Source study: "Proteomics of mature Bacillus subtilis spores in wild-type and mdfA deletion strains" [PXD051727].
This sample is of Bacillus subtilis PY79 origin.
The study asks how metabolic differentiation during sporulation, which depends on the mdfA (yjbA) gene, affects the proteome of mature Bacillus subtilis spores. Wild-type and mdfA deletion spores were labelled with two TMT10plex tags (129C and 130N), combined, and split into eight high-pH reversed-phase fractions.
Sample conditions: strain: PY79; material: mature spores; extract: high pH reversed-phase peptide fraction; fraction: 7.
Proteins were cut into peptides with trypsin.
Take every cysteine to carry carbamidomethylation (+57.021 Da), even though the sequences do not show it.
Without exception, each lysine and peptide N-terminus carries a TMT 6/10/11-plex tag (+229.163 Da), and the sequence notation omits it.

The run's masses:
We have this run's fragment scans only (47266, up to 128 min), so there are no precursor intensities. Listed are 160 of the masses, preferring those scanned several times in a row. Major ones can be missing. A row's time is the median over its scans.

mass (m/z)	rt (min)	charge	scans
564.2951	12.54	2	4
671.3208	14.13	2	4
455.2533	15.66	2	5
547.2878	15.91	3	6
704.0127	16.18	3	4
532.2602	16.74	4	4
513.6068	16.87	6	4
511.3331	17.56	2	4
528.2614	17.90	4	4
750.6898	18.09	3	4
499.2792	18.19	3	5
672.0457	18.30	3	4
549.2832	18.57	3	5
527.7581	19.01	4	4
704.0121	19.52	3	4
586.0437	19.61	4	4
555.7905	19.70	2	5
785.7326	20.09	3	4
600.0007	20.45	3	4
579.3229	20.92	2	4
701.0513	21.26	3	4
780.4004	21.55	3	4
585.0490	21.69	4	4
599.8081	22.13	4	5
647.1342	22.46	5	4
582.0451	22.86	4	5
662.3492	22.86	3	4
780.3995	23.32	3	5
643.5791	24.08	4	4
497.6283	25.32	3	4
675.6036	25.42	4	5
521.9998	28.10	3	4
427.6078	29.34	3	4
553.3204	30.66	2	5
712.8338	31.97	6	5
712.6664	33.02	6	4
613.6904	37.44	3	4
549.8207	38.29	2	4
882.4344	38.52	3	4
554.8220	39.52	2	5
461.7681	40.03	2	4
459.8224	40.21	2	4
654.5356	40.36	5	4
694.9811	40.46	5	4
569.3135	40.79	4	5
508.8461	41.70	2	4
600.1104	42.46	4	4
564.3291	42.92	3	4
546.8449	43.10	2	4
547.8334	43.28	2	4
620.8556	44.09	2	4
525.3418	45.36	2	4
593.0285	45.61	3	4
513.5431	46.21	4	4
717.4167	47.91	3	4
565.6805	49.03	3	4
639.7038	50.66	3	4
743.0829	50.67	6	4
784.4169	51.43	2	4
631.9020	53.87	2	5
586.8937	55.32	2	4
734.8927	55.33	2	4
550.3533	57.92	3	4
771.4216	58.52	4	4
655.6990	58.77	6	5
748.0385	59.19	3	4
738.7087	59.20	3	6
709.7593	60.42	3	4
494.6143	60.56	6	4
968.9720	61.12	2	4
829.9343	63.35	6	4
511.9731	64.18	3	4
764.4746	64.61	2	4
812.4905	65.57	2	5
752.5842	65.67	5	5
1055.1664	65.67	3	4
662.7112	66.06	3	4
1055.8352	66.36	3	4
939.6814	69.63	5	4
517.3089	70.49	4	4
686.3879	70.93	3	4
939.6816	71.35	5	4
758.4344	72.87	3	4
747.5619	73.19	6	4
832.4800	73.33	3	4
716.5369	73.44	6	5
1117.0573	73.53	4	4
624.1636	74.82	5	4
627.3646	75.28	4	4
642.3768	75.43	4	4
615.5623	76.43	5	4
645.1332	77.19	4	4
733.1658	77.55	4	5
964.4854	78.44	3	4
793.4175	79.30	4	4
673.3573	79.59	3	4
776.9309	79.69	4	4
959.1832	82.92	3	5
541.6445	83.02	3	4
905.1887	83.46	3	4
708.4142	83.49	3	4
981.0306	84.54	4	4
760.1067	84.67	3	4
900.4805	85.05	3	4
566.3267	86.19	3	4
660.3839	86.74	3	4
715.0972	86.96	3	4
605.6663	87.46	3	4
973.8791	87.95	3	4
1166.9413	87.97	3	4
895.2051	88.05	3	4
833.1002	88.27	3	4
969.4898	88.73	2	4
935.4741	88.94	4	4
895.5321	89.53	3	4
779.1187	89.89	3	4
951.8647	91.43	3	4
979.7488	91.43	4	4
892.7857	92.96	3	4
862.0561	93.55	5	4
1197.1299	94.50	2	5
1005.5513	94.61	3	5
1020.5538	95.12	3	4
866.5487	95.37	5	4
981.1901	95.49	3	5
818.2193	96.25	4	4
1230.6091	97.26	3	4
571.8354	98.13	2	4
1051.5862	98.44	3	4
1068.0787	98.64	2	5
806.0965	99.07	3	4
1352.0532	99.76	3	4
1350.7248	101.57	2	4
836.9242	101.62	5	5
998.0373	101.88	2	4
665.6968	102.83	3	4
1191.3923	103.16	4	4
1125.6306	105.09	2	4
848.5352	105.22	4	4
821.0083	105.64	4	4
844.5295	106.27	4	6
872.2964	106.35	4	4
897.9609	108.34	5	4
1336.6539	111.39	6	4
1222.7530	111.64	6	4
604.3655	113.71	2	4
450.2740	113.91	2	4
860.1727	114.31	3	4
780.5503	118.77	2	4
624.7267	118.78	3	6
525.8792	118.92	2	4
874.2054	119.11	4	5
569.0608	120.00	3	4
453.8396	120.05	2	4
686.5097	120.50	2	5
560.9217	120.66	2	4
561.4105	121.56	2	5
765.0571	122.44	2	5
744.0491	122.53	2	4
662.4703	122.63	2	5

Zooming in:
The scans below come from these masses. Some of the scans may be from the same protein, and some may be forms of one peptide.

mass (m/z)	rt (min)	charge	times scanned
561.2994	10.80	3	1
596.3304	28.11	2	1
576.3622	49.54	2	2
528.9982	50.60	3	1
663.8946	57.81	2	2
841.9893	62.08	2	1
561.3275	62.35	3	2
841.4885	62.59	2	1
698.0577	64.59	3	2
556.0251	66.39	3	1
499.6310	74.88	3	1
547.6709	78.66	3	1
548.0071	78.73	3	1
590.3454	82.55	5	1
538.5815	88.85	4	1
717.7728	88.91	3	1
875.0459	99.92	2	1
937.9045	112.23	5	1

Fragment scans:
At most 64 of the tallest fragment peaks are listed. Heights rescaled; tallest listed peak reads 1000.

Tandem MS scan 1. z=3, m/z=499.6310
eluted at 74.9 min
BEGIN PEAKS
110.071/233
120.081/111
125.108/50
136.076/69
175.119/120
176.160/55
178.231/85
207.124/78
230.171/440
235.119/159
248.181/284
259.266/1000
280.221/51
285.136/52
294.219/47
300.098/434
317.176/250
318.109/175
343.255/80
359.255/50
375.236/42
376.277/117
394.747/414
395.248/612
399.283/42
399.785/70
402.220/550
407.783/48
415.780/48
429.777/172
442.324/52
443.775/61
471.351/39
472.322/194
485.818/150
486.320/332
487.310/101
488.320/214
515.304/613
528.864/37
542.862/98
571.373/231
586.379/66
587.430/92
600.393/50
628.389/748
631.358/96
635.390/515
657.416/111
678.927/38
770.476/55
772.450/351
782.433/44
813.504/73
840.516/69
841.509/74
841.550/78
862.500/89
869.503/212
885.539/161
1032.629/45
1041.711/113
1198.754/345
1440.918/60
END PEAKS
Best match: GDLLPHFITVR
Confidence: 99%
Peak labels:
BEGIN PEAKS
110.071/233 [Imm-H]
120.081/111 [Imm-F]
125.108/50 [?]
136.076/69 [?]
175.119/120 [y1]
176.160/55 [?]
178.231/85 [?]
207.124/78 [?]
230.171/440 [intact tag]
235.119/159 [?]
248.181/284 [?]
259.266/1000 [?]
280.221/51 [?]
285.136/52 [?]
294.219/47 [?]
300.098/434 [?]
317.176/250 [?]
318.109/175 [?]
343.255/80 [?]
359.255/50 [?]
375.236/42 [y3]
376.277/117 [?]
394.747/414 [?]
395.248/612 [?]
399.283/42 [?]
399.785/70 [?]
402.220/550 [b2]
407.783/48 [?]
415.780/48 [?]
429.777/172 [?]
442.324/52 [?]
443.775/61 [?]
471.351/39 [?]
472.322/194 [?]
485.818/150 [?]
486.320/332 [?]
487.310/101 [a3]
488.320/214 [y4]
515.304/613 [b3]
528.864/37 [?]
542.862/98 [?]
571.373/231 [?]
586.379/66 [?]
587.430/92 [?]
600.393/50 [a4]
628.389/748 [b4]
631.358/96 [?]
635.390/515 [y5]
657.416/111 [?]
678.927/38 [?]
770.476/55 [?]
772.450/351 [y6]
782.433/44 [?]
813.504/73 [?]
840.516/69 [?]
841.509/74 [?]
841.550/78 [?]
862.500/89 [b6]
869.503/212 [y7]
885.539/161 [?]
1032.629/45 [?]
1041.711/113 [?]
1198.754/345 [?]
1440.918/60 [?]
END PEAKS

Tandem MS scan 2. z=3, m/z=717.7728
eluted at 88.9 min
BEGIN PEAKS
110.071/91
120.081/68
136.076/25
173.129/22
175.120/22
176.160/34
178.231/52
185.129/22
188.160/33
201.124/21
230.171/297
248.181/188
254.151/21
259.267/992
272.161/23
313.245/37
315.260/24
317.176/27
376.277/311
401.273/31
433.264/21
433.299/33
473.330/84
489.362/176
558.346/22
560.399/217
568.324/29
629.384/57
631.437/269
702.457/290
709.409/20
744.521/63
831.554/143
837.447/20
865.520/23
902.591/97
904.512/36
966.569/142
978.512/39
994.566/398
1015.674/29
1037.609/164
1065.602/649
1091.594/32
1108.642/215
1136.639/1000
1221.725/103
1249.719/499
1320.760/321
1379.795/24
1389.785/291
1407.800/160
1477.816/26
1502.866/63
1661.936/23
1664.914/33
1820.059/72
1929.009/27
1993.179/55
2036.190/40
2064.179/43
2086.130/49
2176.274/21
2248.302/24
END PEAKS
Best match: KDYEAALASLAALK
Confidence: 99%
Peak labels:
BEGIN PEAKS
110.071/91 [?]
120.081/68 [?]
136.076/25 [Imm-Y]
173.129/22 [int. SL-CO]
175.120/22 [?]
176.160/34 [?]
178.231/52 [?]
185.129/22 [int. AL]
188.160/33 [?]
201.124/21 [int. SL]
230.171/297 [intact tag]
248.181/188 [?]
254.151/21 [int. LAS-H2O]
259.267/992 [?]
272.161/23 [int. LAS]
313.245/37 [?]
315.260/24 [?]
317.176/27 [?]
376.277/311 [y1]
401.273/31 [?]
433.264/21 [b3^2]
433.299/33 [?]
473.330/84 [?]
489.362/176 [y2]
558.346/22 [?]
560.399/217 [y3]
568.324/29 [?]
629.384/57 [?]
631.437/269 [y4]
702.457/290 [b2]
709.409/20 [?]
744.521/63 [y5]
831.554/143 [y6]
837.447/20 [?]
865.520/23 [b3]
902.591/97 [y7]
904.512/36 [?]
966.569/142 [a4]
978.512/39 [?]
994.566/398 [b4]
1015.674/29 [y8]
1037.609/164 [a5]
1065.602/649 [b5]
1091.594/32 [?]
1108.642/215 [a6]
1136.639/1000 [b6]
1221.725/103 [a7]
1249.719/499 [b7]
1320.760/321 [b8]
1379.795/24 [a9]
1389.785/291 [b9-H2O]
1407.800/160 [b9]
1477.816/26 [?]
1502.866/63 [b10-H2O]
1661.936/23 [?]
1664.914/33 [?]
1820.059/72 [?]
1929.009/27 [?]
1993.179/55 [?]
2036.190/40 [?]
2064.179/43 [?]
2086.130/49 [?]
2176.274/21 [?]
2248.302/24 [?]
END PEAKS

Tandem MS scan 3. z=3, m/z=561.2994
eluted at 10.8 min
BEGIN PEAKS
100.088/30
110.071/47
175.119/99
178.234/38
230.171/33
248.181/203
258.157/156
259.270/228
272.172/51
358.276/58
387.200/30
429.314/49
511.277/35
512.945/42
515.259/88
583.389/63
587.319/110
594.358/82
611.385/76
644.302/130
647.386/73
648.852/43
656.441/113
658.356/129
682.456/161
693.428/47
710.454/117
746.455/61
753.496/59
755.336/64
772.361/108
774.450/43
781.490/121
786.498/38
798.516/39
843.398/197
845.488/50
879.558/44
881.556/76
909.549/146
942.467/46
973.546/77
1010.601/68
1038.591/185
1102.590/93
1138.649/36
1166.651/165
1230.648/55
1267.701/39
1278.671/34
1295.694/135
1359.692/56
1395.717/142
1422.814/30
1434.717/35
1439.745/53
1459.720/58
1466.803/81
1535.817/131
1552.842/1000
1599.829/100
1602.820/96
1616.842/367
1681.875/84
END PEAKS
Best match: unidentified

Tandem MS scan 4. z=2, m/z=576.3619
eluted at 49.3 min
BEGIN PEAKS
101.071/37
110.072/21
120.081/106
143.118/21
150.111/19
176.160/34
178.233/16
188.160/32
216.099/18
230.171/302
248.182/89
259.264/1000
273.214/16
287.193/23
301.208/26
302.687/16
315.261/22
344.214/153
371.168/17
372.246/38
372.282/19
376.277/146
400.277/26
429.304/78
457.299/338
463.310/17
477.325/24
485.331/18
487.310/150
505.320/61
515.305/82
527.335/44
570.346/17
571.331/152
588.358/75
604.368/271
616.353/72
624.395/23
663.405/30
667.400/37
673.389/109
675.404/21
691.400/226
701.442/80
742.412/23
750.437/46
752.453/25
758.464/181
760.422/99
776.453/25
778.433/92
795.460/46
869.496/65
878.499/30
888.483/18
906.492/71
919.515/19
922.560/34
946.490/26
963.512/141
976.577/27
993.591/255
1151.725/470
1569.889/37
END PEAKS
Best match: AAIGFSK
Confidence: 90%
Peak labels:
BEGIN PEAKS
101.071/37 [?]
110.072/21 [?]
120.081/106 [Imm-F]
143.118/21 [?]
150.111/19 [?]
176.160/34 [?]
178.233/16 [?]
188.160/32 [?]
216.099/18 [?]
230.171/302 [intact tag]
248.182/89 [?]
259.264/1000 [?]
273.214/16 [a1]
287.193/23 [?]
301.208/26 [b1]
302.687/16 [?]
315.261/22 [?]
344.214/153 [?]
371.168/17 [?]
372.246/38 [b2]
372.282/19 [?]
376.277/146 [y1]
400.277/26 [?]
429.304/78 [?]
457.299/338 [?]
463.310/17 [y2]
477.325/24 [?]
485.331/18 [b3]
487.310/150 [?]
505.320/61 [?]
515.305/82 [?]
527.335/44 [?]
570.346/17 [?]
571.331/152 [?]
588.358/75 [?]
604.368/271 [?]
616.353/72 [?]
624.395/23 [?]
663.405/30 [?]
667.400/37 [y4]
673.389/109 [?]
675.404/21 [?]
691.400/226 [?]
701.442/80 [?]
742.412/23 [?]
750.437/46 [?]
752.453/25 [?]
758.464/181 [?]
760.422/99 [?]
776.453/25 [b6]
778.433/92 [?]
795.460/46 [?]
869.496/65 [?]
878.499/30 [?]
888.483/18 [?]
906.492/71 [?]
919.515/19 [?]
922.560/34 [?]
946.490/26 [?]
963.512/141 [?]
976.577/27 [?]
993.591/255 [?]
1151.725/470 [precursor]
1569.889/37 [?]
END PEAKS

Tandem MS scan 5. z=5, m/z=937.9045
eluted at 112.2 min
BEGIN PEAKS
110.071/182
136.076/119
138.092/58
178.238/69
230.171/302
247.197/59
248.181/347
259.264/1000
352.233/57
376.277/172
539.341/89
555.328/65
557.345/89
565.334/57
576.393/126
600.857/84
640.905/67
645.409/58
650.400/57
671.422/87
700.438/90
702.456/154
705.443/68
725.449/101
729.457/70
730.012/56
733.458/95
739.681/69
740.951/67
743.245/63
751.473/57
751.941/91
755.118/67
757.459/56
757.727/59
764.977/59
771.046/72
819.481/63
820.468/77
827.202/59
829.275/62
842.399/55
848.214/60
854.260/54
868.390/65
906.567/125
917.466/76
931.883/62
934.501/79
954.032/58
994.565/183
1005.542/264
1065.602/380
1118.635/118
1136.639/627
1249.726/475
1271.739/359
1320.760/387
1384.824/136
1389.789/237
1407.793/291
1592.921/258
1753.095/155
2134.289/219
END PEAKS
Against scan 2, the neutral mass is about 2534.19 Da heavier. The peaks in common include that scan's b2, b4, b5, b6, b7, b8, b9 and y1.
Best match: KDYEAALASLAALKEPIDAYFDHTM(+15.99)VIADNESLK
Confidence: 90%
Peak labels:
BEGIN PEAKS
110.071/182 [Imm-H]
136.076/119 [Imm-Y]
138.092/58 [?]
178.238/69 [?]
230.171/302 [intact tag]
247.197/59 [?]
248.181/347 [?]
259.264/1000 [?]
352.233/57 [?]
376.277/172 [y1]
539.341/89 [?]
555.328/65 [?]
557.345/89 [?]
565.334/57 [?]
576.393/126 [y3]
600.857/84 [?]
640.905/67 [?]
645.409/58 [?]
650.400/57 [?]
671.422/87 [?]
700.438/90 [?]
702.456/154 [b2]
705.443/68 [y4]
725.449/101 [?]
729.457/70 [?]
730.012/56 [?]
733.458/95 [?]
739.681/69 [?]
740.951/67 [?]
743.245/63 [?]
751.473/57 [?]
751.941/91 [b10-H2O^2]
755.118/67 [?]
757.459/56 [?]
757.727/59 [?]
764.977/59 [?]
771.046/72 [?]
819.481/63 [y5]
820.468/77 [?]
827.202/59 [?]
829.275/62 [?]
842.399/55 [?]
848.214/60 [?]
854.260/54 [?]
868.390/65 [?]
906.567/125 [?]
917.466/76 [?]
931.883/62 [?]
934.501/79 [y6]
954.032/58 [?]
994.565/183 [b4]
1005.542/264 [y7]
1065.602/380 [b5]
1118.635/118 [y8]
1136.639/627 [b6]
1249.726/475 [b7]
1271.739/359 [?]
1320.760/387 [b8]
1384.824/136 [?]
1389.789/237 [b9-H2O]
1407.793/291 [b9]
1592.921/258 [?]
1753.095/155 [?]
2134.289/219 [?]
END PEAKS

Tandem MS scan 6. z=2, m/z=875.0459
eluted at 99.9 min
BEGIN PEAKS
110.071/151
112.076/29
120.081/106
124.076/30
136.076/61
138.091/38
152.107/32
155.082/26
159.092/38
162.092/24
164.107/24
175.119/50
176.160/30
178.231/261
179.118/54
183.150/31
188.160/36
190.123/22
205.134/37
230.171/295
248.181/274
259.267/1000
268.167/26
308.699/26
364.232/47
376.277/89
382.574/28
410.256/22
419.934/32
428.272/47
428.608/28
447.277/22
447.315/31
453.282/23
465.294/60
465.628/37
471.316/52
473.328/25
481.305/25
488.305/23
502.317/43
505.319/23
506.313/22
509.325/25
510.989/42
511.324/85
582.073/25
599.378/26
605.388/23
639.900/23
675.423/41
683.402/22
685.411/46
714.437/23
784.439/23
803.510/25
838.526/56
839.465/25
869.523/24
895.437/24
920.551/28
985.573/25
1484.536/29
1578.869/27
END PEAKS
Best match: unidentified

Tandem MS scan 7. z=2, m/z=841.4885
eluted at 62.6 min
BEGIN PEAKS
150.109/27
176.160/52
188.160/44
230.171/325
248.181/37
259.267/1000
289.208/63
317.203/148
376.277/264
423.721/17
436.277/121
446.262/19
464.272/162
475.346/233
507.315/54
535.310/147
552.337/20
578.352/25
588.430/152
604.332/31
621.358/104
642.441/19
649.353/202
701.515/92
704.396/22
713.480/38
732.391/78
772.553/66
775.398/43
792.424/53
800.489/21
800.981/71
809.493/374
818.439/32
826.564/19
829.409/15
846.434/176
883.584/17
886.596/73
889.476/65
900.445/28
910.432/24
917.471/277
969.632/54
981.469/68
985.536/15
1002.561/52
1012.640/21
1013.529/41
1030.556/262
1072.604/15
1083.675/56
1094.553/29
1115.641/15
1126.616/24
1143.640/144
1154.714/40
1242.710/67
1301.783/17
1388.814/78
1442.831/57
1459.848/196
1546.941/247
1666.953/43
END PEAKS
Best match: SFANM(+15.99)NALIVK
Confidence: 99%
Peak labels:
BEGIN PEAKS
150.109/27 [?]
176.160/52 [?]
188.160/44 [?]
230.171/325 [intact tag]
248.181/37 [?]
259.267/1000 [?]
289.208/63 [a1]
317.203/148 [b1]
376.277/264 [y1]
423.721/17 [?]
436.277/121 [a2]
446.262/19 [b2-H2O]
464.272/162 [b2]
475.346/233 [y2]
507.315/54 [a3]
535.310/147 [b3]
552.337/20 [?]
578.352/25 [?]
588.430/152 [y3]
604.332/31 [?]
621.358/104 [a4]
642.441/19 [?]
649.353/202 [b4]
701.515/92 [y4]
704.396/22 [?]
713.480/38 [?]
732.391/78 [b5-CH4SO]
772.553/66 [y5]
775.398/43 [?]
792.424/53 [?]
800.489/21 [?]
800.981/71 [?]
809.493/374 [precursor-CH4SO^2]
818.439/32 [?]
826.564/19 [?]
829.409/15 [?]
846.434/176 [b6-CH4SO]
883.584/17 [?]
886.596/73 [y6]
889.476/65 [?]
900.445/28 [?]
910.432/24 [b6]
917.471/277 [b7-CH4SO]
969.632/54 [y7-CH4SO]
981.469/68 [b7]
985.536/15 [?]
1002.561/52 [?]
1012.640/21 [?]
1013.529/41 [?]
1030.556/262 [b8-CH4SO]
1072.604/15 [?]
1083.675/56 [y8-CH4SO]
1094.553/29 [b8]
1115.641/15 [?]
1126.616/24 [?]
1143.640/144 [b9-CH4SO]
1154.714/40 [y9-CH4SO]
1242.710/67 [b10-CH4SO]
1301.783/17 [y10-CH4SO]
1388.814/78 [?]
1442.831/57 [?]
1459.848/196 [?]
1546.941/247 [?]
1666.953/43 [?]
END PEAKS

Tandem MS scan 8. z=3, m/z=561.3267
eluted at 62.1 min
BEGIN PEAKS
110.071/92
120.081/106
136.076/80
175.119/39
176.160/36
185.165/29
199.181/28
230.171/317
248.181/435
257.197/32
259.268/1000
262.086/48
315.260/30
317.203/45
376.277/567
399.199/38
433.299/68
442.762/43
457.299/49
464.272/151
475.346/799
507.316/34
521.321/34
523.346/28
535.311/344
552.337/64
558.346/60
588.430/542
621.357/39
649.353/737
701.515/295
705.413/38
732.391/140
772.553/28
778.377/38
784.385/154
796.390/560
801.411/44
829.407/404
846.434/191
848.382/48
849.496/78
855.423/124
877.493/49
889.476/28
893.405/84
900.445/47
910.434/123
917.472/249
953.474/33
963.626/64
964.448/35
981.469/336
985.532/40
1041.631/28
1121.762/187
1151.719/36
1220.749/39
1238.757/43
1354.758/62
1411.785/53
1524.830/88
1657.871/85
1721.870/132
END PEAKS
The same neutral mass as scan 7, in a different charge state and at about the same time. Recurring here: that scan's b4, b6, b7, y1, y2, y3, y4 and y5.
Best match: SFANM(+15.99)NALIVK
Confidence: 99%
Peak labels:
BEGIN PEAKS
110.071/92 [?]
120.081/106 [Imm-F]
136.076/80 [?]
175.119/39 [?]
176.160/36 [?]
185.165/29 [?]
199.181/28 [?]
230.171/317 [intact tag]
248.181/435 [?]
257.197/32 [?]
259.268/1000 [?]
262.086/48 [int. NM(+15.99)]
315.260/30 [?]
317.203/45 [b1]
376.277/567 [y1]
399.199/38 [?]
433.299/68 [?]
442.762/43 [?]
457.299/49 [?]
464.272/151 [b2]
475.346/799 [y2]
507.316/34 [a3]
521.321/34 [?]
523.346/28 [?]
535.311/344 [b3]
552.337/64 [?]
558.346/60 [?]
588.430/542 [y3]
621.357/39 [a4]
649.353/737 [b4]
701.515/295 [y4]
705.413/38 [?]
732.391/140 [b5-CH4SO]
772.553/28 [y5]
778.377/38 [b5-H2O]
784.385/154 [?]
796.390/560 [b5]
801.411/44 [?]
829.407/404 [?]
846.434/191 [b6-CH4SO]
848.382/48 [?]
849.496/78 [?]
855.423/124 [?]
877.493/49 [?]
889.476/28 [?]
893.405/84 [b6-NH3]
900.445/47 [?]
910.434/123 [b6]
917.472/249 [b7-CH4SO]
953.474/33 [a7]
963.626/64 [?]
964.448/35 [b7-NH3]
981.469/336 [b7]
985.532/40 [?]
1041.631/28 [?]
1121.762/187 [?]
1151.719/36 [?]
1220.749/39 [?]
1238.757/43 [?]
1354.758/62 [?]
1411.785/53 [?]
1524.830/88 [?]
1657.871/85 [?]
1721.870/132 [?]
END PEAKS

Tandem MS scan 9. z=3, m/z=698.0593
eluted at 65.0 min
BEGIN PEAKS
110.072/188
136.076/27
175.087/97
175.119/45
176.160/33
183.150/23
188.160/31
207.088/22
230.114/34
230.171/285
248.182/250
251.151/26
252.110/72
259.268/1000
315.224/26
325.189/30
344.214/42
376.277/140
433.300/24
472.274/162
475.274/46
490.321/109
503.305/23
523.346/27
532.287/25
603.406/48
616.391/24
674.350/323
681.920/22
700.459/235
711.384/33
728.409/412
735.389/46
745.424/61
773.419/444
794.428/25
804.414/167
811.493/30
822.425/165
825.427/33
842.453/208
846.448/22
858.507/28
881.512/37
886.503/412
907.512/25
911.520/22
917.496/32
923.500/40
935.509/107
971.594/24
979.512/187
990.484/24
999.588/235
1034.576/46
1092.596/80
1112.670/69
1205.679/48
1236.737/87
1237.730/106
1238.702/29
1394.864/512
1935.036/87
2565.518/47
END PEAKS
Best match: unknown

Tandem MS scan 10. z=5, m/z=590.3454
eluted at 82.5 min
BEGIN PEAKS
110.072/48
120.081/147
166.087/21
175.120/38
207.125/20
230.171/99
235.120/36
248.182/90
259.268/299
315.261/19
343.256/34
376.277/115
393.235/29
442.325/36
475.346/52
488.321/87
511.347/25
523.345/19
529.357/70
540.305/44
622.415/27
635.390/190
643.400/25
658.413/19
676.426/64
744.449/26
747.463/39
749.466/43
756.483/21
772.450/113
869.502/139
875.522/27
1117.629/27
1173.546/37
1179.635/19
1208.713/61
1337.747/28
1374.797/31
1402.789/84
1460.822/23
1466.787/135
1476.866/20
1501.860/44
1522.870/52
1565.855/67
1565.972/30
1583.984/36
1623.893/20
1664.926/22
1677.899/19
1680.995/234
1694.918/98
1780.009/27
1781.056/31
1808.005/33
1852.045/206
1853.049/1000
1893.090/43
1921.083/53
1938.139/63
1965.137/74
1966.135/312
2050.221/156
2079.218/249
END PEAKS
Against scan 1, this peptide measures about 1450.82 Da heavier. Shared peaks include scan 1's y1, y4, y5, y6 and y7. Moved by the same mass: that scan's b2 to 1853.049 (b10 here), b3 to 1966.135 (b11 here), b4 to 2079.218 (b12 here).
Best match: YFPVKDKN(+0.98)GDLLPHFITVR
Confidence: 90%
Peak labels:
BEGIN PEAKS
110.072/48 [Imm-H]
120.081/147 [Imm-F]
166.087/21 [?]
175.120/38 [y1]
207.125/20 [int. PH-CO]
230.171/99 [intact tag]
235.120/36 [int. PH]
248.182/90 [?]
259.268/299 [?]
315.261/19 [?]
343.256/34 [?]
376.277/115 [?]
393.235/29 [b1]
442.325/36 [?]
475.346/52 [?]
488.321/87 [y4]
511.347/25 [?]
523.345/19 [?]
529.357/70 [?]
540.305/44 [b2]
622.415/27 [?]
635.390/190 [y5]
643.400/25 [?]
658.413/19 [?]
676.426/64 [?]
744.449/26 [?]
747.463/39 [?]
749.466/43 [?]
756.483/21 [?]
772.450/113 [y6]
869.502/139 [y7]
875.522/27 [?]
1117.629/27 [?]
1173.546/37 [?]
1179.635/19 [?]
1208.713/61 [b6]
1337.747/28 [?]
1374.797/31 [?]
1402.789/84 [?]
1460.822/23 [?]
1466.787/135 [?]
1476.866/20 [?]
1501.860/44 [?]
1522.870/52 [?]
1565.855/67 [?]
1565.972/30 [b7]
1583.984/36 [?]
1623.893/20 [?]
1664.926/22 [?]
1677.899/19 [?]
1680.995/234 [b8]
1694.918/98 [?]
1780.009/27 [?]
1781.056/31 [?]
1808.005/33 [?]
1852.045/206 [?]
1853.049/1000 [b10]
1893.090/43 [?]
1921.083/53 [?]
1938.139/63 [a11]
1965.137/74 [?]
1966.135/312 [b11]
2050.221/156 [?]
2079.218/249 [b12]
END PEAKS

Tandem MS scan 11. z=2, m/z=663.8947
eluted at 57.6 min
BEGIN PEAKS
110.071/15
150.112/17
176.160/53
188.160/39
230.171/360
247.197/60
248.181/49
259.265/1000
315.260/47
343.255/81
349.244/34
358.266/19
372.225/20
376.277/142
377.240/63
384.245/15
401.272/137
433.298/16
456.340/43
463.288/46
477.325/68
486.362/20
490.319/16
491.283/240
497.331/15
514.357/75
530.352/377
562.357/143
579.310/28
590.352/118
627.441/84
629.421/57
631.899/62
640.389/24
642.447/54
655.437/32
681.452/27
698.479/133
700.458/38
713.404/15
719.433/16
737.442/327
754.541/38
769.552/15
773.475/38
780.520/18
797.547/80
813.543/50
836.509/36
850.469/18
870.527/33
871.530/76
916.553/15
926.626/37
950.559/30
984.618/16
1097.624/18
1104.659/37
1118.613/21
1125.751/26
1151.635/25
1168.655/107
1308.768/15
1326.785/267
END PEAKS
Best match: FNVPYTK
Confidence: 99%
Peak labels:
BEGIN PEAKS
110.071/15 [?]
150.112/17 [?]
176.160/53 [?]
188.160/39 [?]
230.171/360 [intact tag]
247.197/60 [?]
248.181/49 [?]
259.265/1000 [?]
315.260/47 [?]
343.255/81 [?]
349.244/34 [a1]
358.266/19 [y1-H2O]
372.225/20 [?]
376.277/142 [y1]
377.240/63 [b1]
384.245/15 [?]
401.272/137 [?]
433.298/16 [?]
456.340/43 [?]
463.288/46 [a2]
477.325/68 [y2]
486.362/20 [?]
490.319/16 [?]
491.283/240 [b2]
497.331/15 [?]
514.357/75 [?]
530.352/377 [?]
562.357/143 [a3]
579.310/28 [?]
590.352/118 [b3]
627.441/84 [?]
629.421/57 [?]
631.899/62 [?]
640.389/24 [y3]
642.447/54 [?]
655.437/32 [?]
681.452/27 [?]
698.479/133 [?]
700.458/38 [?]
713.404/15 [?]
719.433/16 [y4-H2O]
737.442/327 [y4]
754.541/38 [?]
769.552/15 [?]
773.475/38 [?]
780.520/18 [?]
797.547/80 [?]
813.543/50 [?]
836.509/36 [y5]
850.469/18 [b5]
870.527/33 [?]
871.530/76 [?]
916.553/15 [?]
926.626/37 [?]
950.559/30 [y6]
984.618/16 [?]
1097.624/18 [?]
1104.659/37 [?]
1118.613/21 [?]
1125.751/26 [?]
1151.635/25 [?]
1168.655/107 [?]
1308.768/15 [?]
1326.785/267 [precursor]
END PEAKS

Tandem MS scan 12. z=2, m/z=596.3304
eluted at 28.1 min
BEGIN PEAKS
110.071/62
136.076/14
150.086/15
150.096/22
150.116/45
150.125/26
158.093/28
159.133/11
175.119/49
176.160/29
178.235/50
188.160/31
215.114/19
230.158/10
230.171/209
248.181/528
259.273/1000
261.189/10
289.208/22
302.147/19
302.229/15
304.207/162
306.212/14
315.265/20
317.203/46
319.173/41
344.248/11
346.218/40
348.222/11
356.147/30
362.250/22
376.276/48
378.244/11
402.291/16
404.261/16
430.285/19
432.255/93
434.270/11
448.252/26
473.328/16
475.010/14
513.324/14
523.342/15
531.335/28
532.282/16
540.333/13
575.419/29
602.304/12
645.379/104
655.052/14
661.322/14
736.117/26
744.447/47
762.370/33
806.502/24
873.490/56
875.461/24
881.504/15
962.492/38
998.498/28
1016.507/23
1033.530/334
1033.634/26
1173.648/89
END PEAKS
Best match: SITNVESGR
Confidence: 90%
Peak labels:
BEGIN PEAKS
110.071/62 [?]
136.076/14 [?]
150.086/15 [?]
150.096/22 [?]
150.116/45 [?]
150.125/26 [?]
158.093/28 [y1-NH3]
159.133/11 [?]
175.119/49 [y1]
176.160/29 [?]
178.235/50 [?]
188.160/31 [?]
215.114/19 [y2-NH3]
230.158/10 [?]
230.171/209 [intact tag]
248.181/528 [?]
259.273/1000 [?]
261.189/10 [?]
289.208/22 [a1]
302.147/19 [y3-NH3]
302.229/15 [?]
304.207/162 [?]
306.212/14 [?]
315.265/20 [?]
317.203/46 [b1]
319.173/41 [y3]
344.248/11 [?]
346.218/40 [?]
348.222/11 [?]
356.147/30 [?]
362.250/22 [?]
376.276/48 [?]
378.244/11 [?]
402.291/16 [a2]
404.261/16 [?]
430.285/19 [b2]
432.255/93 [?]
434.270/11 [?]
448.252/26 [?]
473.328/16 [?]
475.010/14 [?]
513.324/14 [b3-H2O]
523.342/15 [?]
531.335/28 [b3]
532.282/16 [?]
540.333/13 [?]
575.419/29 [?]
602.304/12 [?]
645.379/104 [b4]
655.052/14 [?]
661.322/14 [y6]
736.117/26 [?]
744.447/47 [b5]
762.370/33 [y7]
806.502/24 [?]
873.490/56 [b6]
875.461/24 [y8]
881.504/15 [?]
962.492/38 [?]
998.498/28 [?]
1016.507/23 [?]
1033.530/334 [?]
1033.634/26 [?]
1173.648/89 [?]
END PEAKS

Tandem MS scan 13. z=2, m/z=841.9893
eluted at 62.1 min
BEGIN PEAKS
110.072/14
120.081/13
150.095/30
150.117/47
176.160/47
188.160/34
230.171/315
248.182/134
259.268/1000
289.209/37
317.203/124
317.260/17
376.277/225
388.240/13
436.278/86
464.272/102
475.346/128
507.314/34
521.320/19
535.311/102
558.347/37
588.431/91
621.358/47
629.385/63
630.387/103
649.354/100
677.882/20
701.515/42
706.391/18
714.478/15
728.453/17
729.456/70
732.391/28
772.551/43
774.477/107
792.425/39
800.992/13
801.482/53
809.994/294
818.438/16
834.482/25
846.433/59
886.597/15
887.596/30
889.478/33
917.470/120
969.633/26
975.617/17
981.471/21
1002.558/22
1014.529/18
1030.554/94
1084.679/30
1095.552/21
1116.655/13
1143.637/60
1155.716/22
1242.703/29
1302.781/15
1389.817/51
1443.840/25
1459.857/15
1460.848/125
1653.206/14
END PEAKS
Best match: SFANM(+15.99)NALIVK isolated at M+1
Confidence: 99%
Peak labels:
BEGIN PEAKS
110.072/14 [?]
120.081/13 [Imm-F]
150.095/30 [?]
150.117/47 [?]
176.160/47 [?]
188.160/34 [?]
230.171/315 [intact tag]
248.182/134 [?]
259.268/1000 [?]
289.209/37 [a1]
317.203/124 [b1]
317.260/17 [?]
376.277/225 [y1]
388.240/13 [?]
436.278/86 [a2]
464.272/102 [b2]
475.346/128 [y2]
507.314/34 [a3]
521.320/19 [?]
535.311/102 [b3]
558.347/37 [?]
588.431/91 [y3]
621.358/47 [a4]
629.385/63 [?]
630.387/103 [?]
649.354/100 [b4]
677.882/20 [?]
701.515/42 [y4]
706.391/18 [?]
714.478/15 [?]
728.453/17 [?]
729.456/70 [?]
732.391/28 [b5-CH4SO]
772.551/43 [y5]
774.477/107 [?]
792.425/39 [?]
800.992/13 [?]
801.482/53 [?]
809.994/294 [?]
818.438/16 [?]
834.482/25 [?]
846.433/59 [b6-CH4SO]
886.597/15 [y6]
887.596/30 [y6+i]
889.478/33 [?]
917.470/120 [b7-CH4SO]
969.633/26 [y7-CH4SO]
975.617/17 [?]
981.471/21 [b7]
1002.558/22 [?]
1014.529/18 [?]
1030.554/94 [b8-CH4SO]
1084.679/30 [?]
1095.552/21 [?]
1116.655/13 [?]
1143.637/60 [b9-CH4SO]
1155.716/22 [?]
1242.703/29 [b10-CH4SO]
1302.781/15 [?]
1389.817/51 [?]
1443.840/25 [?]
1459.857/15 [?]
1460.848/125 [?]
1653.206/14 [?]
END PEAKS

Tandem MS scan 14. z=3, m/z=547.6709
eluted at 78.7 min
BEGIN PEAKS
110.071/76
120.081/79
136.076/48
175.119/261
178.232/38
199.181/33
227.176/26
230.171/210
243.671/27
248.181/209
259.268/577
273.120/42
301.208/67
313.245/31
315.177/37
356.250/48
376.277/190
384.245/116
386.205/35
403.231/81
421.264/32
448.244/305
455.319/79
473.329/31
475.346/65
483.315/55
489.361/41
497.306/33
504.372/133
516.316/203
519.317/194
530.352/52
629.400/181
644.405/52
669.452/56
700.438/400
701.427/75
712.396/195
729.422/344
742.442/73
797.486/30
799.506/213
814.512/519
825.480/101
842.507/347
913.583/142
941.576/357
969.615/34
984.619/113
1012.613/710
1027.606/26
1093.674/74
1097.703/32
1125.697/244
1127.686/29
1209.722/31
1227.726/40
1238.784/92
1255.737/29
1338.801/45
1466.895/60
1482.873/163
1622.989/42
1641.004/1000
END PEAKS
Best match: RQASGIVAILLDR
Confidence: 99%
Peak labels:
BEGIN PEAKS
110.071/76 [?]
120.081/79 [?]
136.076/48 [?]
175.119/261 [y1]
178.232/38 [?]
199.181/33 [int. IL-CO]
227.176/26 [int. IL]
230.171/210 [intact tag]
243.671/27 [?]
248.181/209 [?]
259.268/577 [?]
273.120/42 [y2-NH3]
301.208/67 [?]
313.245/31 [?]
315.177/37 [?]
356.250/48 [?]
376.277/190 [?]
384.245/116 [?]
386.205/35 [y3-NH3]
403.231/81 [y3]
421.264/32 [?]
448.244/305 [?]
455.319/79 [?]
473.329/31 [?]
475.346/65 [?]
483.315/55 [?]
489.361/41 [?]
497.306/33 [b2-NH3]
504.372/133 [?]
516.316/203 [y4]
519.317/194 [?]
530.352/52 [?]
629.400/181 [y5]
644.405/52 [?]
669.452/56 [?]
700.438/400 [y6]
701.427/75 [a5]
712.396/195 [b5-NH3]
729.422/344 [b5]
742.442/73 [?]
797.486/30 [?]
799.506/213 [y7]
814.512/519 [a6]
825.480/101 [b6-NH3]
842.507/347 [b6]
913.583/142 [a7]
941.576/357 [b7]
969.615/34 [y9]
984.619/113 [a8]
1012.613/710 [b8]
1027.606/26 [?]
1093.674/74 [?]
1097.703/32 [a9]
1125.697/244 [b9]
1127.686/29 [y11]
1209.722/31 [?]
1227.726/40 [?]
1238.784/92 [b10]
1255.737/29 [y12]
1338.801/45 [?]
1466.895/60 [b12]
1482.873/163 [?]
1622.989/42 [?]
1641.004/1000 [precursor]
END PEAKS

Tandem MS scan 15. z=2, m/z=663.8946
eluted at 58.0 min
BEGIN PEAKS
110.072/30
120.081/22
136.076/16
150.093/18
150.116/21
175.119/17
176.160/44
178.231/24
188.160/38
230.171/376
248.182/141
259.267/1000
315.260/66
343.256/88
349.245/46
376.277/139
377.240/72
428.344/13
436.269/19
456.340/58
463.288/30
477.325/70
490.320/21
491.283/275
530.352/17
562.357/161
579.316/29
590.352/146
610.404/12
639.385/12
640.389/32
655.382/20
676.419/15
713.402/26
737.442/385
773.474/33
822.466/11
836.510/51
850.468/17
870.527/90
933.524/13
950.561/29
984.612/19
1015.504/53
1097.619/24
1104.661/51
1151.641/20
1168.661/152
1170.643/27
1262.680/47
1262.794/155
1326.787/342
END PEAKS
The same precursor as scan 11 and at about the same time. Shared peaks include that scan's b3, b5, y1, y2, y3, y4, y5 and y6.
Best match: FNVPYTK
Confidence: 99%
Peak labels:
BEGIN PEAKS
110.072/30 [?]
120.081/22 [Imm-F]
136.076/16 [Imm-Y]
150.093/18 [?]
150.116/21 [?]
175.119/17 [?]
176.160/44 [?]
178.231/24 [?]
188.160/38 [?]
230.171/376 [intact tag]
248.182/141 [?]
259.267/1000 [?]
315.260/66 [?]
343.256/88 [?]
349.245/46 [a1]
376.277/139 [y1]
377.240/72 [b1]
428.344/13 [?]
436.269/19 [?]
456.340/58 [?]
463.288/30 [a2]
477.325/70 [y2]
490.320/21 [?]
491.283/275 [b2]
530.352/17 [?]
562.357/161 [a3]
579.316/29 [?]
590.352/146 [b3]
610.404/12 [?]
639.385/12 [?]
640.389/32 [y3]
655.382/20 [precursor-NH3^2]
676.419/15 [?]
713.402/26 [?]
737.442/385 [y4]
773.474/33 [?]
822.466/11 [?]
836.510/51 [y5]
850.468/17 [b5]
870.527/90 [?]
933.524/13 [y6-NH3]
950.561/29 [y6]
984.612/19 [?]
1015.504/53 [?]
1097.619/24 [?]
1104.661/51 [?]
1151.641/20 [?]
1168.661/152 [?]
1170.643/27 [?]
1262.680/47 [?]
1262.794/155 [?]
1326.787/342 [precursor]
END PEAKS

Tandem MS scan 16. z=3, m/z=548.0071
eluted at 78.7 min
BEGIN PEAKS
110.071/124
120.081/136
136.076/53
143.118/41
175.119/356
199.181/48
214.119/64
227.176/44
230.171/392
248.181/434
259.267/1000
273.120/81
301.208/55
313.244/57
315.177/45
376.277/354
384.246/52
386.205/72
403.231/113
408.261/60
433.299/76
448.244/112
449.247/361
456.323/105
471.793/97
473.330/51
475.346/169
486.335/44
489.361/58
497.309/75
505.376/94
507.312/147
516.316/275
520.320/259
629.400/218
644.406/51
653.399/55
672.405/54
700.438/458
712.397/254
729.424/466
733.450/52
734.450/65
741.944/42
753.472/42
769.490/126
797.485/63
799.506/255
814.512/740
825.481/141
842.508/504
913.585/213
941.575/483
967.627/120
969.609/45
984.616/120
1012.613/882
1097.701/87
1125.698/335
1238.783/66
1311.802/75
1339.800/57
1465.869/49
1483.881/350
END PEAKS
Best match: RQASGIVAILLDR isolated at M+1
Confidence: 99%
Peak labels:
BEGIN PEAKS
110.071/124 [?]
120.081/136 [?]
136.076/53 [?]
143.118/41 [?]
175.119/356 [y1]
199.181/48 [int. IL-CO]
214.119/64 [?]
227.176/44 [int. IL]
230.171/392 [intact tag]
248.181/434 [?]
259.267/1000 [?]
273.120/81 [y2-NH3]
301.208/55 [?]
313.244/57 [?]
315.177/45 [?]
376.277/354 [?]
384.246/52 [?]
386.205/72 [y3-NH3]
403.231/113 [y3]
408.261/60 [?]
433.299/76 [?]
448.244/112 [?]
449.247/361 [?]
456.323/105 [?]
471.793/97 [?]
473.330/51 [?]
475.346/169 [?]
486.335/44 [a2]
489.361/58 [?]
497.309/75 [b2-NH3]
505.376/94 [?]
507.312/147 [?]
516.316/275 [y4]
520.320/259 [?]
629.400/218 [y5]
644.406/51 [a4]
653.399/55 [?]
672.405/54 [b4]
700.438/458 [y6]
712.397/254 [b5-NH3]
729.424/466 [b5]
733.450/52 [?]
734.450/65 [?]
741.944/42 [?]
753.472/42 [?]
769.490/126 [?]
797.485/63 [?]
799.506/255 [y7]
814.512/740 [a6]
825.481/141 [b6-NH3]
842.508/504 [b6]
913.585/213 [a7]
941.575/483 [b7]
967.627/120 [?]
969.609/45 [y9]
984.616/120 [a8]
1012.613/882 [b8]
1097.701/87 [a9]
1125.698/335 [b9]
1238.783/66 [b10]
1311.802/75 [?]
1339.800/57 [?]
1465.869/49 [?]
1483.881/350 [?]
END PEAKS

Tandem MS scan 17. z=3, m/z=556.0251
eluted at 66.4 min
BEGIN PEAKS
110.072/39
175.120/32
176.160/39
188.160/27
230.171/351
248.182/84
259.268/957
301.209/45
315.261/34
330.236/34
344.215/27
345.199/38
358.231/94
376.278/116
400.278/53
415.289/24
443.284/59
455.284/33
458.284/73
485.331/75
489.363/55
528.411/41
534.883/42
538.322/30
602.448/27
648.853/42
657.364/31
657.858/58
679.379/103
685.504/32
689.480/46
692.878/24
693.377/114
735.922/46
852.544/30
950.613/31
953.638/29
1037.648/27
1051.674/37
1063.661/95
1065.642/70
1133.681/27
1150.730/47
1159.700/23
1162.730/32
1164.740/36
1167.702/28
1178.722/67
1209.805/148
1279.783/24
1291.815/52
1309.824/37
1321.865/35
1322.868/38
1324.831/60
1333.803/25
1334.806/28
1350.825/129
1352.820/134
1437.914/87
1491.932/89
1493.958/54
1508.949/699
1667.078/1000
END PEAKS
Best match: none found

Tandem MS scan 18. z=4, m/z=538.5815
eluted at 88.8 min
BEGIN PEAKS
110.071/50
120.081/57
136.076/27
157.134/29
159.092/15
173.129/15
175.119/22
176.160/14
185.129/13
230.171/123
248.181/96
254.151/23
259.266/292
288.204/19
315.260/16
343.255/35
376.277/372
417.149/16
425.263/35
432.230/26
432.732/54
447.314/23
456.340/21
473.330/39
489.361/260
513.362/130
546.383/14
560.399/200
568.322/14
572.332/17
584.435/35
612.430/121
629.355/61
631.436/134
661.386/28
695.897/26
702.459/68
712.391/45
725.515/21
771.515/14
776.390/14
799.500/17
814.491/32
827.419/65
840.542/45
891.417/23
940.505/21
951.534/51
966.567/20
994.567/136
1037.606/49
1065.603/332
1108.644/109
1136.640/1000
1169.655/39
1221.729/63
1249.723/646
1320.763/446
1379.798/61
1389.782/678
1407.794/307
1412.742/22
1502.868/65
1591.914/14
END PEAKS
The same neutral mass as scan 2, at another charge and at about the same time. Recurring here: scan 2's b6, b7, b8, b9, y1, y2, y3 and y4.
Best match: KDYEAALASLAALK
Confidence: 99%
Peak labels:
BEGIN PEAKS
110.071/50 [?]
120.081/57 [?]
136.076/27 [Imm-Y]
157.134/29 [int. AL-CO]
159.092/15 [?]
173.129/15 [?]
175.119/22 [?]
176.160/14 [?]
185.129/13 [int. AL]
230.171/123 [intact tag]
248.181/96 [?]
254.151/23 [?]
259.266/292 [?]
288.204/19 [?]
315.260/16 [?]
343.255/35 [?]
376.277/372 [y1]
417.149/16 [?]
425.263/35 [?]
432.230/26 [?]
432.732/54 [?]
447.314/23 [?]
456.340/21 [?]
473.330/39 [?]
489.361/260 [y2]
513.362/130 [?]
546.383/14 [?]
560.399/200 [y3]
568.322/14 [?]
572.332/17 [?]
584.435/35 [?]
612.430/121 [?]
629.355/61 [?]
631.436/134 [y4]
661.386/28 [?]
695.897/26 [?]
702.459/68 [b2]
712.391/45 [?]
725.515/21 [?]
771.515/14 [?]
776.390/14 [?]
799.500/17 [?]
814.491/32 [?]
827.419/65 [?]
840.542/45 [?]
891.417/23 [?]
940.505/21 [?]
951.534/51 [?]
966.567/20 [a4]
994.567/136 [b4]
1037.606/49 [a5]
1065.603/332 [b5]
1108.644/109 [a6]
1136.640/1000 [b6]
1169.655/39 [?]
1221.729/63 [a7]
1249.723/646 [b7]
1320.763/446 [b8]
1379.798/61 [a9]
1389.782/678 [b9-H2O]
1407.794/307 [b9]
1412.742/22 [?]
1502.868/65 [b10-H2O]
1591.914/14 [b11]
END PEAKS

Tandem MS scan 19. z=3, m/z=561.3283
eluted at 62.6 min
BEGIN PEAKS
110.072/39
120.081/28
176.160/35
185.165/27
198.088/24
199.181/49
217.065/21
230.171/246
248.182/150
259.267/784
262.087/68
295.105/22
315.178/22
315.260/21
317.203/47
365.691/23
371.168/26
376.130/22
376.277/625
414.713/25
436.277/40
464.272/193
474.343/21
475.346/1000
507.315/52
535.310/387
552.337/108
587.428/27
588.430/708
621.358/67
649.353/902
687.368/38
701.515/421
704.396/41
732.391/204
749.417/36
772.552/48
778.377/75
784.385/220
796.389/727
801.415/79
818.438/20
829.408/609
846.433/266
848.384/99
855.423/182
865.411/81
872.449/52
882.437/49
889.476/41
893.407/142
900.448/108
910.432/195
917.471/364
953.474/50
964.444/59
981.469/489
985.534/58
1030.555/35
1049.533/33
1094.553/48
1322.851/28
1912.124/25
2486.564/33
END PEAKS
The same neutral mass as scan 7, in a different charge state and at about the same time. The peaks in common include scan 7's b6, b7, b8, y1, y2, y3, y4 and y5.
Best match: SFANM(+15.99)NALIVK
Confidence: 99%
Peak labels:
BEGIN PEAKS
110.072/39 [?]
120.081/28 [Imm-F]
176.160/35 [?]
185.165/27 [?]
198.088/24 [?]
199.181/49 [?]
217.065/21 [?]
230.171/246 [intact tag]
248.182/150 [?]
259.267/784 [?]
262.087/68 [int. NM(+15.99)]
295.105/22 [?]
315.178/22 [?]
315.260/21 [?]
317.203/47 [b1]
365.691/23 [?]
371.168/26 [?]
376.130/22 [int. NM(+15.99)N]
376.277/625 [y1]
414.713/25 [?]
436.277/40 [a2]
464.272/193 [b2]
474.343/21 [?]
475.346/1000 [y2]
507.315/52 [a3]
535.310/387 [b3]
552.337/108 [?]
587.428/27 [?]
588.430/708 [y3]
621.358/67 [a4]
649.353/902 [b4]
687.368/38 [?]
701.515/421 [y4]
704.396/41 [?]
732.391/204 [b5-CH4SO]
749.417/36 [?]
772.552/48 [y5]
778.377/75 [b5-H2O]
784.385/220 [?]
796.389/727 [b5]
801.415/79 [?]
818.438/20 [?]
829.408/609 [?]
846.433/266 [b6-CH4SO]
848.384/99 [?]
855.423/182 [?]
865.411/81 [?]
872.449/52 [?]
882.437/49 [a6]
889.476/41 [?]
893.407/142 [b6-NH3]
900.448/108 [?]
910.432/195 [b6]
917.471/364 [b7-CH4SO]
953.474/50 [a7]
964.444/59 [b7-NH3]
981.469/489 [b7]
985.534/58 [?]
1030.555/35 [b8-CH4SO]
1049.533/33 [?]
1094.553/48 [b8]
1322.851/28 [?]
1912.124/25 [?]
2486.564/33 [?]
END PEAKS

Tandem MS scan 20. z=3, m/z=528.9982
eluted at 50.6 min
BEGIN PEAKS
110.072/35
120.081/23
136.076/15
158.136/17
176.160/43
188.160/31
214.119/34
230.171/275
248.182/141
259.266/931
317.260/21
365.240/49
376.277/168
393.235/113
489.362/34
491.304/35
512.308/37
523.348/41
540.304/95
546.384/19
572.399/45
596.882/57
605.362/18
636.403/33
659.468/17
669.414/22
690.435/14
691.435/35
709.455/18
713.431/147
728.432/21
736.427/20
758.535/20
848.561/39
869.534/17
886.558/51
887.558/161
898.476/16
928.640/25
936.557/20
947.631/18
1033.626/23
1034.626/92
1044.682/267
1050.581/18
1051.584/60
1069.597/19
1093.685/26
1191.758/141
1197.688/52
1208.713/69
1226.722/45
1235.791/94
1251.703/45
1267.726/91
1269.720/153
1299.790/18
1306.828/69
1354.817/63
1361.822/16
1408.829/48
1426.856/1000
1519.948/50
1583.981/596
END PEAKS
Best match: YFPVKDK isolated at M+1
Confidence: 99%
Peak labels:
BEGIN PEAKS
110.072/35 [?]
120.081/23 [Imm-F]
136.076/15 [Imm-Y]
158.136/17 [?]
176.160/43 [?]
188.160/31 [?]
214.119/34 [?]
230.171/275 [intact tag]
248.182/141 [?]
259.266/931 [?]
317.260/21 [?]
365.240/49 [a1]
376.277/168 [y1]
393.235/113 [b1]
489.362/34 [?]
491.304/35 [y2]
512.308/37 [a2]
523.348/41 [?]
540.304/95 [b2]
546.384/19 [?]
572.399/45 [?]
596.882/57 [?]
605.362/18 [?]
636.403/33 [?]
659.468/17 [?]
669.414/22 [?]
690.435/14 [?]
691.435/35 [?]
709.455/18 [?]
713.431/147 [?]
728.432/21 [?]
736.427/20 [b4]
758.535/20 [?]
848.561/39 [y3]
869.534/17 [?]
886.558/51 [?]
887.558/161 [?]
898.476/16 [?]
928.640/25 [?]
936.557/20 [?]
947.631/18 [y4]
1033.626/23 [?]
1034.626/92 [?]
1044.682/267 [y5]
1050.581/18 [?]
1051.584/60 [?]
1069.597/19 [?]
1093.685/26 [b5]
1191.758/141 [y6]
1197.688/52 [?]
1208.713/69 [b6]
1226.722/45 [?]
1235.791/94 [?]
1251.703/45 [?]
1267.726/91 [?]
1269.720/153 [?]
1299.790/18 [?]
1306.828/69 [?]
1354.817/63 [?]
1361.822/16 [?]
1408.829/48 [?]
1426.856/1000 [?]
1519.948/50 [?]
1583.981/596 [precursor]
END PEAKS

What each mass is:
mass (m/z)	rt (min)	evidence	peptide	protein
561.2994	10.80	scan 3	unassigned	-
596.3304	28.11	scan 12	SITNVESGR	glyS
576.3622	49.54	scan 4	AAIGFSK	glyS
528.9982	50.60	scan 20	YFPVKDK isolated at M+1	glyS
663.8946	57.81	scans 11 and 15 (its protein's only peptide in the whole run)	FNVPYTK	mhqO (rests on one peptide)
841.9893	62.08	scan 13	SFANM(+15.99)NALIVK isolated at M+1	glyS
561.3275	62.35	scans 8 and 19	SFANM(+15.99)NALIVK	glyS
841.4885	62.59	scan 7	SFANM(+15.99)NALIVK	glyS
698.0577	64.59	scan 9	unassigned	-
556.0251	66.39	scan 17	unassigned	-
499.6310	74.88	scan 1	GDLLPHFITVR	glyS
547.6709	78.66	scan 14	RQASGIVAILLDR	glyS
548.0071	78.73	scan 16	RQASGIVAILLDR isolated at M+1	glyS
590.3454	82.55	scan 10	YFPVKDKN(+0.98)GDLLPHFITVR	glyS
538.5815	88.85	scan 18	KDYEAALASLAALK	glyS
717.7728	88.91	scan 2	KDYEAALASLAALK	glyS
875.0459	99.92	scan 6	unassigned	-
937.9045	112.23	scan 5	KDYEAALASLAALKEPIDAYFDHTM(+15.99)VIADNESLK	glyS

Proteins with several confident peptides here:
- Scans 1, 2, 4, 5, 7, 8, 10, 12, 13, 14, 16, 18, 19 and 20: 9 peptides of Glycine--tRNA ligase beta subunit (glyS, P54381). These scans cover residues 90-96, 175-183, 284-302, 482-494, 620-653 and 669-679 of its 679 residues.